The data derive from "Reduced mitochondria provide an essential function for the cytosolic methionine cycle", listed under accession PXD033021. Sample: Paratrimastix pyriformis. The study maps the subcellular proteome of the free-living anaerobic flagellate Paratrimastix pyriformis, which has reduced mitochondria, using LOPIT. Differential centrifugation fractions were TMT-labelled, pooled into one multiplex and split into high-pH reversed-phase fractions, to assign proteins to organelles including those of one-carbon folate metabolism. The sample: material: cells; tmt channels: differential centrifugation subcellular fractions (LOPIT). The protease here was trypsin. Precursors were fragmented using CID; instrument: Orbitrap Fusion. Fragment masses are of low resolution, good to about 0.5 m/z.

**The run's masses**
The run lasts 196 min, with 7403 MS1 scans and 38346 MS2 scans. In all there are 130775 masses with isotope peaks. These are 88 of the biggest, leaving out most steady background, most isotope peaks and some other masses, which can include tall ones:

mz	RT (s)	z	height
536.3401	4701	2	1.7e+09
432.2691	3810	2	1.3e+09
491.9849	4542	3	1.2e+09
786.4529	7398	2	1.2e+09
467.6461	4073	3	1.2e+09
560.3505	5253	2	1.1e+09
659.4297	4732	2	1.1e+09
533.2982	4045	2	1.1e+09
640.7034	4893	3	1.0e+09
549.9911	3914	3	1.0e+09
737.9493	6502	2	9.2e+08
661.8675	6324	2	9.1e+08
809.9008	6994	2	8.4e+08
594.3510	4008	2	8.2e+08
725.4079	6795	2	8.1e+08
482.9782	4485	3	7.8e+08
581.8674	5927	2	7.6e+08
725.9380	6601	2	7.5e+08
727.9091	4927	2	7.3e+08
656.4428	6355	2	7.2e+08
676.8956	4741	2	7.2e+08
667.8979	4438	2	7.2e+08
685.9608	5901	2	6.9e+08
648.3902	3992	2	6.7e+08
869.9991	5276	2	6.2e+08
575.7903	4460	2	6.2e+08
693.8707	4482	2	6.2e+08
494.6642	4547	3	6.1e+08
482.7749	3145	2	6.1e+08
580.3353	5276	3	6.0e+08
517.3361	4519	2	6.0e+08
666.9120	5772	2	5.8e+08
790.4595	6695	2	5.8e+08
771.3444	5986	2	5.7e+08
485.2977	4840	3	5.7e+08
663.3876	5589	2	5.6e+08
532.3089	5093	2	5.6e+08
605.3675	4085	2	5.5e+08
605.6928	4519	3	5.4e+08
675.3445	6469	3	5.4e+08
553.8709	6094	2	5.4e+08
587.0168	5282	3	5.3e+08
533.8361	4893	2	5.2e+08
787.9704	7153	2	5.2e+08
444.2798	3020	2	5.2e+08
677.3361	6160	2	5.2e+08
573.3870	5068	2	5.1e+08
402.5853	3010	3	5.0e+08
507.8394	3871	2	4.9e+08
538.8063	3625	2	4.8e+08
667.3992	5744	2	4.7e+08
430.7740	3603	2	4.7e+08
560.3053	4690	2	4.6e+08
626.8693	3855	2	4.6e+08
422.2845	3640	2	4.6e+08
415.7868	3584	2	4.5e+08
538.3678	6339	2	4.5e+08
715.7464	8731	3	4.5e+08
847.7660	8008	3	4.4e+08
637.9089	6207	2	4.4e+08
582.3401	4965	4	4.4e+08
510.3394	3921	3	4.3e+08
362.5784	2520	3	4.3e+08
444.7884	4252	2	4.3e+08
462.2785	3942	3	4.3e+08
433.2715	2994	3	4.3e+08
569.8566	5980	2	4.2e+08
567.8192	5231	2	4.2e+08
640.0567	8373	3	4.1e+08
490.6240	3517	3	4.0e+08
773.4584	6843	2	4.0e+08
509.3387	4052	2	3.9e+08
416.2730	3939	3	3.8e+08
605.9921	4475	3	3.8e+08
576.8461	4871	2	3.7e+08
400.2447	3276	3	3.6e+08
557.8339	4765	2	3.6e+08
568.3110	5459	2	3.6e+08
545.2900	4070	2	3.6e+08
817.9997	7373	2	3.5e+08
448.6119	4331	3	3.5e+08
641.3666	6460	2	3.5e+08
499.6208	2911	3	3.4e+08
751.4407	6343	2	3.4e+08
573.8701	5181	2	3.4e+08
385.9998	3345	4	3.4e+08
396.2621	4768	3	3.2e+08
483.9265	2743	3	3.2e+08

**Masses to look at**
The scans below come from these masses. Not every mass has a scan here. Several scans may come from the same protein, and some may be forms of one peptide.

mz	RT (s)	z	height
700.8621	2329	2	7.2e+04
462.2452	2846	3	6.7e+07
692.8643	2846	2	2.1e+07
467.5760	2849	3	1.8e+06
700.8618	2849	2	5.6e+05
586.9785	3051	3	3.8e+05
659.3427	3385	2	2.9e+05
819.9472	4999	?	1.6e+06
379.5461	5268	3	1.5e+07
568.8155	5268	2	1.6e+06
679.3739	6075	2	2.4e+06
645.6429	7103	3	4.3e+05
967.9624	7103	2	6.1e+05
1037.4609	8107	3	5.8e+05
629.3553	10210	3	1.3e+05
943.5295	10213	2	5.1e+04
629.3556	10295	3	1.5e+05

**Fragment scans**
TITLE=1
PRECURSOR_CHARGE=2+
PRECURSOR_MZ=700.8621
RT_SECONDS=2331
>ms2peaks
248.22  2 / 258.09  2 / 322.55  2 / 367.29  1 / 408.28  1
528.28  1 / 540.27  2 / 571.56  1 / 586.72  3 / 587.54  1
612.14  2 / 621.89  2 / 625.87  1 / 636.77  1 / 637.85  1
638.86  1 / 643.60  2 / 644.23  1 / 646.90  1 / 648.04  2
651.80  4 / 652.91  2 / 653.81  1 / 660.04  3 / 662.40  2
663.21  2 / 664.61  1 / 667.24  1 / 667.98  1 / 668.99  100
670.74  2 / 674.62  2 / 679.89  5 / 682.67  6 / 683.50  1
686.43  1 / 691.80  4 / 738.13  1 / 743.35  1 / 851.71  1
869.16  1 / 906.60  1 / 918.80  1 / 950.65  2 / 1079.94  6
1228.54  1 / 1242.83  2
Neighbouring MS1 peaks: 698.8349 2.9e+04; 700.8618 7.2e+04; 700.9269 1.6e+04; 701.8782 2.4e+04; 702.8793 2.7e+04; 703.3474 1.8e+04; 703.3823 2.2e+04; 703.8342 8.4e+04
Assignments: b7 at 1079.94
Candidate: [TMT6plex]-HQNELVEM[Oxidation]R - fairly high, 90%
Source protein: V-type proton ATPase subunit a (PAPYR_10425, A0ABQ8U8U1)

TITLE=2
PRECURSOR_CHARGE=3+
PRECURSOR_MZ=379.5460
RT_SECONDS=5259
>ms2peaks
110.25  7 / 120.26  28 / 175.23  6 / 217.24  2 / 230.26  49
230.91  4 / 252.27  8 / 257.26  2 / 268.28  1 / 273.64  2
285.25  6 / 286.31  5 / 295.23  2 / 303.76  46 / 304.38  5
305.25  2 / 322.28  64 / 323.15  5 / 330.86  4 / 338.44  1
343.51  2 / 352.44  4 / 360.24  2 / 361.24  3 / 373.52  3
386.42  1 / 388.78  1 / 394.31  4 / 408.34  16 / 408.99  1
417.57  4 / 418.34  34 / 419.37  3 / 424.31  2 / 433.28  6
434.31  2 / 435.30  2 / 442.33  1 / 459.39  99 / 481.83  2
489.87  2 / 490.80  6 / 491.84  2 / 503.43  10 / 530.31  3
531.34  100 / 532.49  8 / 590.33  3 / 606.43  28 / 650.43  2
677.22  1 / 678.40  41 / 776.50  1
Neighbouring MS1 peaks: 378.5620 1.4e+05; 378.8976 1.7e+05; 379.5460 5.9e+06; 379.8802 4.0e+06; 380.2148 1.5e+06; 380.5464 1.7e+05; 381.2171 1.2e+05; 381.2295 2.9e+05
Assignments: y1 at 175.23, y2 at 322.28, y3 at 459.39, y3^2 at 230.26, y4 at 606.43, y4^2 at 303.76, y6 at 776.50, b1 at 361.24, b2 at 418.34, b3 at 531.34, b4 at 678.40, b5^2 at 408.34, b6^2 at 481.83, b4-18^2 at 330.86, a3 at 503.43, immonium H at 110.25, immonium F at 120.26, b2+i at 419.37, b3+i at 532.49
Candidate: [TMT6plex]-MGIFHFR - high, 99%
Source protein: V-type proton ATPase subunit a (PAPYR_10425, A0ABQ8U8U1)

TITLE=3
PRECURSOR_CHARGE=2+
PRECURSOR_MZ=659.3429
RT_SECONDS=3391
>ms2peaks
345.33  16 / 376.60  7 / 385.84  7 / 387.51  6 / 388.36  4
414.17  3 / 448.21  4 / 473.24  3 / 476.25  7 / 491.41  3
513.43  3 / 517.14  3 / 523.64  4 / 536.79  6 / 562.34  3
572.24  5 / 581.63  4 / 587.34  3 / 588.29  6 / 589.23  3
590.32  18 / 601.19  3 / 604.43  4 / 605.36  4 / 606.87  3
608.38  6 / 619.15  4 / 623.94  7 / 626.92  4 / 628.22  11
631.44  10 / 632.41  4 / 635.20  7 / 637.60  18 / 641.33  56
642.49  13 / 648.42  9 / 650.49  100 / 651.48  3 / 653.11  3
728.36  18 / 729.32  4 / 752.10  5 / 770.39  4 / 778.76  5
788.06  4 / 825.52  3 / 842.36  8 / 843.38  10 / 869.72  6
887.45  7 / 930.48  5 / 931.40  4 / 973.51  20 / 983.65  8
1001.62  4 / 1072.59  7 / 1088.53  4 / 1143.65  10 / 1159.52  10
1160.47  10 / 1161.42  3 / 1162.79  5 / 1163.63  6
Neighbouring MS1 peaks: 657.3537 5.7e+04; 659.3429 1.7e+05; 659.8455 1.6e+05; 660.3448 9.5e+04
Assignments: y6 at 631.44, y7 at 728.36, y8 at 842.36, y9 at 973.51, b1 at 345.33, b2 at 476.25, b3 at 590.32, b6 at 887.45, b7 at 1001.62, b8 at 1072.59, b9 at 1143.65, y8-17 at 825.52, b3-18 at 572.24, b5-18 at 770.39, a2 at 448.21, a3 at 562.34, precursor-18^2 at 650.49, y6+i at 632.41, y7+i at 729.32
Candidate: [TMT6plex]-DMNPTVNAAR - high, 99%
Source protein: V-type proton ATPase subunit a (PAPYR_10425, A0ABQ8U8U1)

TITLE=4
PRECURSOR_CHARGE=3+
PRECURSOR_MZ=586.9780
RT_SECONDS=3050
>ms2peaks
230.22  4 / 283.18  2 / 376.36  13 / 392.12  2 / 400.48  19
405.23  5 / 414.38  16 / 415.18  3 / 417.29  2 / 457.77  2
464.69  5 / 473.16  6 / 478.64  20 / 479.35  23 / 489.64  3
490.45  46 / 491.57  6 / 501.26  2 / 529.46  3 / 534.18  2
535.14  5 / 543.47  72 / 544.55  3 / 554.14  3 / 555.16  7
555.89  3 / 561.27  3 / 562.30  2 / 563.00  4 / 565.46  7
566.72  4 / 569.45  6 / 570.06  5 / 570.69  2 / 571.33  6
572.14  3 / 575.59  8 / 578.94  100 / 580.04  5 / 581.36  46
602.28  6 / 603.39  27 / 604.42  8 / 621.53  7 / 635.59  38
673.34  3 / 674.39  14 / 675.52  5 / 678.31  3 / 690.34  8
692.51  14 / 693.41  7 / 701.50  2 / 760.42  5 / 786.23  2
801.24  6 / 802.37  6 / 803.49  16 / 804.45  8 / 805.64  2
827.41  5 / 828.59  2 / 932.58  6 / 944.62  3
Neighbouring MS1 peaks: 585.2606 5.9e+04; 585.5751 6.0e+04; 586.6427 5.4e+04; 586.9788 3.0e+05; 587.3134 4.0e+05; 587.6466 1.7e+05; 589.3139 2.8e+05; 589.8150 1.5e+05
Assignments: y1 at 376.36, y2 at 490.45, y4 at 674.39, y5 at 803.49, y6 at 932.58, y10^2 at 701.50, b4 at 690.34, b5 at 827.41, b5^2 at 414.38, b6^2 at 478.64, b7^2 at 543.47, b9^2 at 635.59, b4-17 at 673.34, y8^2 or b8^2 at 578.94, y3 or b3 at 603.39, b10^2 or y10-18^2 at 692.51, precursor-18^3 at 581.36, y2+i at 491.57, y4+i at 675.52, y5+i at 804.45, b5+i at 828.59
Candidate: [TMT6plex]-QMNSHEEALNK[TMT6plex] - high, 99%
Source protein: V-type proton ATPase subunit a (PAPYR_10425, A0ABQ8U8U1)

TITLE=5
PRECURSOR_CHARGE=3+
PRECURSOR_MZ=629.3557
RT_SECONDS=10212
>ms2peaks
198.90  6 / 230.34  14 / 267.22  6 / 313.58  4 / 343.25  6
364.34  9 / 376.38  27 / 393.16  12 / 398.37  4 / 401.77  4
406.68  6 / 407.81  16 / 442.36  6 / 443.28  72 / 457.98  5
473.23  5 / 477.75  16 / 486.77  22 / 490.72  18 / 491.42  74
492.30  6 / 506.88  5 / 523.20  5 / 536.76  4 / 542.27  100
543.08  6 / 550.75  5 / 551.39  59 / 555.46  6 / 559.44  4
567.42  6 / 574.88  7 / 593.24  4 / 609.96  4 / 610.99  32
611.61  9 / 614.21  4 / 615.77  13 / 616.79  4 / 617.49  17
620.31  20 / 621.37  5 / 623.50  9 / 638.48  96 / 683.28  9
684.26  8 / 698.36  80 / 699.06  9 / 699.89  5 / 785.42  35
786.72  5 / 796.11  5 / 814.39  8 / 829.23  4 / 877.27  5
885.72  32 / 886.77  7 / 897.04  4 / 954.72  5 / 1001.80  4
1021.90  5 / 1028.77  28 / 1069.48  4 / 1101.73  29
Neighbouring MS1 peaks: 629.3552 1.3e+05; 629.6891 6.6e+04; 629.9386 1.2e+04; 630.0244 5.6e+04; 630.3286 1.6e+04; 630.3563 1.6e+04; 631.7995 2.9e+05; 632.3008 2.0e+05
Assignments: y1 at 376.38, y2 at 491.42, y3 at 638.48, y4 at 785.42, y5^2 at 457.98, b1 at 343.25, b2 at 442.36, b3 at 555.46, b5^2 at 407.81, b6 at 885.72, b6^2 at 443.28, b7^2 at 486.77, b8 at 1101.73, b8^2 at 551.39, b10^2 at 698.36, b8-18^2 at 542.27, precursor-18^3 at 623.50, b6+i at 886.77
Candidate: [TMT6plex]-LVLQMASQ[Deamidated]FFDK[TMT6plex] - high, 99%
Source protein: V-type proton ATPase subunit a (PAPYR_10425, A0ABQ8U8U1)

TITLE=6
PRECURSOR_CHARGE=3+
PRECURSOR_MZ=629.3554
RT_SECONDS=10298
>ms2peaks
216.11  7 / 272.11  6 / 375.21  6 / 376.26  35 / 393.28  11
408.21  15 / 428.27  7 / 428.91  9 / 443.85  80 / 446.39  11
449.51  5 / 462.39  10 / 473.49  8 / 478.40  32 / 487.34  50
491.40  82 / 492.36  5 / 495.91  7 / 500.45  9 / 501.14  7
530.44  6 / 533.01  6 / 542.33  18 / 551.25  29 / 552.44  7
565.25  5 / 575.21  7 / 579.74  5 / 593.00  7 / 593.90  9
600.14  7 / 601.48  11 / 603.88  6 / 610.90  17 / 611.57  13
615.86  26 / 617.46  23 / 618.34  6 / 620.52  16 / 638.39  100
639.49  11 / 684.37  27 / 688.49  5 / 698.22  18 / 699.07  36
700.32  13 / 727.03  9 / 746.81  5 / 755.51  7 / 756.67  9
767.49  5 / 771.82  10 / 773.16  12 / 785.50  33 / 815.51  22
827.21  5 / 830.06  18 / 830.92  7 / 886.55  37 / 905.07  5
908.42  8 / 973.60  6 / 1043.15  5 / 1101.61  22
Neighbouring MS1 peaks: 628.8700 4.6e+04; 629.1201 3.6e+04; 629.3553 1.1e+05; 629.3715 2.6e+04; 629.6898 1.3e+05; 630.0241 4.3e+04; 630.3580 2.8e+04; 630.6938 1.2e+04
The same precursor as scan 5. A modification may sit on another residue here, which would move the fragments between the two sites. The peaks in common include scan 5's b8, b8^2, b10^2, y1, y2, y3 and y4.
Assignments: y1 at 376.26, y2 at 491.40, y3 at 638.39, y4 at 785.50, y4^2 at 393.28, b4 at 684.37, b5 at 815.51, b6 at 886.55, b6^2 at 443.85, b7 at 973.60, b7^2 at 487.34, b8 at 1101.61, b8^2 at 551.25, b10^2 at 698.22, y4-18 at 767.49, b7-18^2 at 478.40, b8-18^2 at 542.33, b9-18^2 at 615.86, y2+i at 492.36, y3+i at 639.49
Candidate: [TMT6plex]-LVLQ[Deamidated]MASQFFDK[TMT6plex] - fairly high, 95%
Source protein: V-type proton ATPase subunit a (PAPYR_10425, A0ABQ8U8U1)

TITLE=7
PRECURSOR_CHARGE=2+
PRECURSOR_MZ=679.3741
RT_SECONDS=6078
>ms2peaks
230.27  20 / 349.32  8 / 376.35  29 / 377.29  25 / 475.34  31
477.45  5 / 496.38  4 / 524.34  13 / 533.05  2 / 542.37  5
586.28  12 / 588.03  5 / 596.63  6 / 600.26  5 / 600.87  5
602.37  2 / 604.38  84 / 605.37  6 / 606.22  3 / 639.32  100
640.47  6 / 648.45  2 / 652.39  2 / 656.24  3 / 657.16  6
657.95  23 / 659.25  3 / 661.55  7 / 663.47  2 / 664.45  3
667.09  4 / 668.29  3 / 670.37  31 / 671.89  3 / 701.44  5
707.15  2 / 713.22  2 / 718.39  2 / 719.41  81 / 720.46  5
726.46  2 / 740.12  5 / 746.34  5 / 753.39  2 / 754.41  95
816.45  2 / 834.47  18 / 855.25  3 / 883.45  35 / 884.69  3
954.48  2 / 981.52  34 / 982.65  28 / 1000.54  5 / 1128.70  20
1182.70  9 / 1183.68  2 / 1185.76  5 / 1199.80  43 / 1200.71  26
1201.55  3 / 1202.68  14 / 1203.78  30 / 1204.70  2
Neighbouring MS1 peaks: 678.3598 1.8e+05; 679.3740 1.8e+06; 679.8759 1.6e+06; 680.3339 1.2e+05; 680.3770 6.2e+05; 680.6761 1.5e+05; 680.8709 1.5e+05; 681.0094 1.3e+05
Assignments: y1 at 376.35, y2 at 475.34, y3 at 604.38, y4 at 719.41, y5 at 834.47, y6 at 981.52, b1 at 377.29, b2 at 524.34, b3 at 639.32, b4 at 754.41, b5 at 883.45, y3-18 at 586.28, y4-18 at 701.44, y5-18 at 816.45, a1 at 349.32, a2 at 496.38, a4 at 726.46, a6 at 954.48, precursor-18^2 at 670.37, y3+i at 605.37, b3+i at 640.47, y4+i at 720.46
Candidate: [TMT6plex]-FFDDQ[Deamidated]VK[TMT6plex] - high, 99%
Source protein: V-type proton ATPase subunit a (PAPYR_10425, A0ABQ8U8U1)

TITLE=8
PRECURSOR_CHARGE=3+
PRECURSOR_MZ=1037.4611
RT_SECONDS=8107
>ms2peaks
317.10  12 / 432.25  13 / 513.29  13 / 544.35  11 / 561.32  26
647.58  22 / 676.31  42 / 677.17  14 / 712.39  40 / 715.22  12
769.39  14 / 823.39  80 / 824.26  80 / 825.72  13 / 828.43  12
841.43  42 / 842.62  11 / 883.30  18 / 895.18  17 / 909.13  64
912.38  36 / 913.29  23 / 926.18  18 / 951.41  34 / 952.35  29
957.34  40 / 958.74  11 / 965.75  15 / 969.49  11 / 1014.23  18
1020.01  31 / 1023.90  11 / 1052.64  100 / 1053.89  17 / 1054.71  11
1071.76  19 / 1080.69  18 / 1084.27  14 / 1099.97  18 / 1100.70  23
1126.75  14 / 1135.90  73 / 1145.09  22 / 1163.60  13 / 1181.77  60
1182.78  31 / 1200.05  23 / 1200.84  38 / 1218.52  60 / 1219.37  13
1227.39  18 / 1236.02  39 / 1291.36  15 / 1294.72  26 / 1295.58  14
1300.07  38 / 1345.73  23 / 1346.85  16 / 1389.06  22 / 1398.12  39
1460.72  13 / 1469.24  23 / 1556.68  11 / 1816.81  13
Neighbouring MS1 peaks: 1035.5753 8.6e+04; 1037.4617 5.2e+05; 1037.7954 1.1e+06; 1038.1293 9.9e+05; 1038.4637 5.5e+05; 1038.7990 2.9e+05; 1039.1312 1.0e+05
Assignments: y3 at 432.25, y4 at 561.32, y5 at 676.31, y6 at 823.39, y7 at 951.41, y8 at 1052.64, y10 at 1294.72, y12^2 at 769.39, y14^2 at 883.30, y15^2 at 957.34, y16^2 at 1014.23, y18^2 at 1099.97, y19^2 at 1135.90, y20^2 at 1200.05, y21^2 at 1236.02, y24^2 at 1398.12, b3 at 317.10, b5 at 513.29, b7 at 712.39, b8 at 841.43, b9 at 912.38, b10 at 969.49, b13 at 1345.73, b14 at 1460.72, b17 at 1816.81, b17^2 at 909.13, b18^2 at 965.75, b20^2 at 1080.69, b22^2 at 1218.52, y4-17 at 544.35, y9-18 at 1163.60, y19-18^2 at 1126.75, b15-17 at 1556.68, y17^2 or b20-18^2 at 1071.76, y5+i at 677.17, b8+i at 842.62, b9+i at 913.29, y10+i at 1295.58, b13+i at 1346.85
Candidate: ANMPVQAEAGDNFDLNELETQFDEQER - high, 99%
Source protein: V-type proton ATPase subunit a (PAPYR_10425, A0ABQ8U8U1)

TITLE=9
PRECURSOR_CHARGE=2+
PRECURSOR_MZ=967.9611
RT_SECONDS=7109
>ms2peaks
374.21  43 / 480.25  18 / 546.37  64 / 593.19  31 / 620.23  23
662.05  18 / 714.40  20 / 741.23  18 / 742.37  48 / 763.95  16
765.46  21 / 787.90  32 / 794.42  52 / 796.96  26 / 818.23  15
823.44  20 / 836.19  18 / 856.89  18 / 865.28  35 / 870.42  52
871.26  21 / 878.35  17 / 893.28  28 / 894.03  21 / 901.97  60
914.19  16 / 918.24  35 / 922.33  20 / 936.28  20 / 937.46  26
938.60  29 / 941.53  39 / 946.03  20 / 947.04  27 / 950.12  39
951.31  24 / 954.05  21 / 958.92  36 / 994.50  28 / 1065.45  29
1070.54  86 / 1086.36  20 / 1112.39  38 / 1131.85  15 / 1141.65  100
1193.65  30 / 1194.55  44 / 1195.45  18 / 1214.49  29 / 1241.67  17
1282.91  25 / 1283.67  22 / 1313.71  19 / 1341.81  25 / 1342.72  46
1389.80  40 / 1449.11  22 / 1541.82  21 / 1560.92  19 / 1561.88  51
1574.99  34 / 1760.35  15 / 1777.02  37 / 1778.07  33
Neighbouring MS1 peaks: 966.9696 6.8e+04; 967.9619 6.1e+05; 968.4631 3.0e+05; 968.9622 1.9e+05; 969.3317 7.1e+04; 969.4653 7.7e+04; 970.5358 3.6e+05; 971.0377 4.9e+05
Assignments: y7 at 794.42, y8 at 865.28, y9 at 994.50, y10 at 1065.45, y11 at 1193.65, y13 at 1389.80, b3 at 546.37, b5 at 742.37, b6 at 870.42, b7 at 941.53, b8 at 1070.54, b9 at 1141.65, b11 at 1313.71, b13 at 1574.99, a5 at 714.40, precursor-18^2 at 958.92, b6+i at 871.26
Candidate: [TMT6plex]-ANMPVQAEAGDNFDLN - high, 99%
Source protein: V-type proton ATPase subunit a (PAPYR_10425, A0ABQ8U8U1)

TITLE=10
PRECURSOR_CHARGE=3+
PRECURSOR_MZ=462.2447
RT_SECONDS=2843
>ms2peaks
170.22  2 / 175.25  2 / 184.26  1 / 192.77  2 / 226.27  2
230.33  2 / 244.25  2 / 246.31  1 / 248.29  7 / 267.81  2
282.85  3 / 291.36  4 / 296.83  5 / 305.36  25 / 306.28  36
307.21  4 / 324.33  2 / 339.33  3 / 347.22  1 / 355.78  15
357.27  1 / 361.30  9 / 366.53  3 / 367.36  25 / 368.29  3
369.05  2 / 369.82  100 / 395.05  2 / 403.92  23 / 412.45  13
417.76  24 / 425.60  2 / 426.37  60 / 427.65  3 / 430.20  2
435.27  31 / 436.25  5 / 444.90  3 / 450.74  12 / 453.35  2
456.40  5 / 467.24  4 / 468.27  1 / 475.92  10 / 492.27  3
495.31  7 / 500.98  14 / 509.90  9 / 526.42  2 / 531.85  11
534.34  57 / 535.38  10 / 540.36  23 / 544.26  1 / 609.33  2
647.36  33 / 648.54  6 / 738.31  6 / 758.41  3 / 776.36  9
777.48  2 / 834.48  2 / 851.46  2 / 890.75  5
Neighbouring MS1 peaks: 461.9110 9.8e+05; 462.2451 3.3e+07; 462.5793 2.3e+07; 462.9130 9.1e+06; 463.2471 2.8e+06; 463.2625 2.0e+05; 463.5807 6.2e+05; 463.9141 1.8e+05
Assignments: y1 at 175.25, y2 at 306.28, y3 at 435.27, y4 at 534.34, y4^2 at 267.81, y5 at 647.36, y5^2 at 324.33, y6 at 776.36, y8^2 at 509.90, b1 at 367.36, b2 at 495.31, b2^2 at 248.29, b3 at 609.33, b3^2 at 305.36, b4 at 738.31, b4^2 at 369.82, b5 at 851.46, b5^2 at 426.37, b6^2 at 475.92, b7^2 at 540.36, y8-18^2 at 500.98, a1 at 339.33, b1+i at 368.29, y3+i at 436.25, y4+i at 535.38, y5+i at 648.54, y6+i at 777.48
Candidate: [TMT6plex]-HQNELVEMR - high, 99%
Source protein: V-type proton ATPase subunit a (PAPYR_10425, A0ABQ8U8U1)

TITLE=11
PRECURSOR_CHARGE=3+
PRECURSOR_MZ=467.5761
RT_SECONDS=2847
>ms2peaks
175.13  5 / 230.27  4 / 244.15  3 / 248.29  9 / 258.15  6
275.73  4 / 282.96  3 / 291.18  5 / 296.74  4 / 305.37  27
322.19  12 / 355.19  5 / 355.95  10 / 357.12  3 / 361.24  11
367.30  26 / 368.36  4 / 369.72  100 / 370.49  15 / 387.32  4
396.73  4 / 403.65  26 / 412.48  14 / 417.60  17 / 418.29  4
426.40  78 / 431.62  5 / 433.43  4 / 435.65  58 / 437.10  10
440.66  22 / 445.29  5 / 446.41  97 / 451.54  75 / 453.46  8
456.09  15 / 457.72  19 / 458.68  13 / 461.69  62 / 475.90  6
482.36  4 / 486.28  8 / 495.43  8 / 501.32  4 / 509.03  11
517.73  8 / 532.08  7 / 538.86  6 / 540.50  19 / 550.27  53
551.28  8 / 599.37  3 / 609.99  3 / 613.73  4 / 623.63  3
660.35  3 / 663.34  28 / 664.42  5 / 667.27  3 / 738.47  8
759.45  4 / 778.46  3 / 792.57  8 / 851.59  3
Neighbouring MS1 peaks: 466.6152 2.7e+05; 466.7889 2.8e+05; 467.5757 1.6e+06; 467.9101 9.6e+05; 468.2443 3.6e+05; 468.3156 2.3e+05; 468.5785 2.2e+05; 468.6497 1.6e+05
Compared with scan 10, this peptide measures about 15.99 Da heavier. Shared peaks include scan 10's b3^2, b4, b4^2, b5, b5^2, b6^2, b7^2 and y1. Shifted by that mass, divided by the ion's charge: that scan's y2 to 322.19, y4 to 550.27, y4^2 to 275.73, y5 to 663.34, y6 to 792.57.
Assignments: y1 at 175.13, y2 at 322.19, y4 at 550.27, y4^2 at 275.73, y5 at 663.34, y6 at 792.57, y6^2 at 396.73, y8^2 at 517.73, b1 at 367.30, b2 at 495.43, b2^2 at 248.29, b3^2 at 305.37, b4 at 738.47, b4^2 at 369.72, b5 at 851.59, b5^2 at 426.40, b6^2 at 475.90, b7^2 at 540.50, precursor-18^3 at 461.69, b1+i at 368.36, y4+i at 551.28, y5+i at 664.42
Candidate: [TMT6plex]-HQNELVEM[Oxidation]R - high, 99%
Source protein: V-type proton ATPase subunit a (PAPYR_10425, A0ABQ8U8U1)

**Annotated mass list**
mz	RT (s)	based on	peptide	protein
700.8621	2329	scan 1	[TMT6plex]-HQNELVEM[Oxidation]R	V-type proton ATPase subunit a (A0ABQ8U8U1)
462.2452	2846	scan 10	[TMT6plex]-HQNELVEMR	V-type proton ATPase subunit a (A0ABQ8U8U1)
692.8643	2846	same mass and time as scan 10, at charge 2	[TMT6plex]-HQNELVEMR	V-type proton ATPase subunit a (A0ABQ8U8U1)
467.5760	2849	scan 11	[TMT6plex]-HQNELVEM[Oxidation]R	V-type proton ATPase subunit a (A0ABQ8U8U1)
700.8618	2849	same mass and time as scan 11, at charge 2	[TMT6plex]-HQNELVEM[Oxidation]R	V-type proton ATPase subunit a (A0ABQ8U8U1)
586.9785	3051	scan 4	[TMT6plex]-QMNSHEEALNK[TMT6plex]	V-type proton ATPase subunit a (A0ABQ8U8U1)
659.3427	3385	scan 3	[TMT6plex]-DMNPTVNAAR	V-type proton ATPase subunit a (A0ABQ8U8U1)
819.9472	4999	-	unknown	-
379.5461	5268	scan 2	[TMT6plex]-MGIFHFR	V-type proton ATPase subunit a (A0ABQ8U8U1)
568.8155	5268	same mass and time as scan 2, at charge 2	[TMT6plex]-MGIFHFR	V-type proton ATPase subunit a (A0ABQ8U8U1)
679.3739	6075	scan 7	[TMT6plex]-FFDDQ[Deamidated]VK[TMT6plex]	V-type proton ATPase subunit a (A0ABQ8U8U1)
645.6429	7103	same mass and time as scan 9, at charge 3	[TMT6plex]-ANMPVQAEAGDNFDLN	V-type proton ATPase subunit a (A0ABQ8U8U1)
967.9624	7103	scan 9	[TMT6plex]-ANMPVQAEAGDNFDLN	V-type proton ATPase subunit a (A0ABQ8U8U1)
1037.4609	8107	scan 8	ANMPVQAEAGDNFDLNELETQFDEQER	V-type proton ATPase subunit a (A0ABQ8U8U1)
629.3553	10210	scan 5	[TMT6plex]-LVLQMASQ[Deamidated]FFDK[TMT6plex]	V-type proton ATPase subunit a (A0ABQ8U8U1)
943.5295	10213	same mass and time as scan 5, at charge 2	[TMT6plex]-LVLQMASQ[Deamidated]FFDK[TMT6plex]	V-type proton ATPase subunit a (A0ABQ8U8U1)
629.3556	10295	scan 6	[TMT6plex]-LVLQ[Deamidated]MASQFFDK[TMT6plex]	V-type proton ATPase subunit a (A0ABQ8U8U1)

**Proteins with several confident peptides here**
- Scans 1, 2, 3, 4, 5, 6, 7, 8, 9, 10 and 11: 8 peptides of V-type proton ATPase subunit a (PAPYR_10425, A0ABQ8U8U1). These scans cover residues 40-56, 75-81, 83-109 and 113-144 of its 804 residues.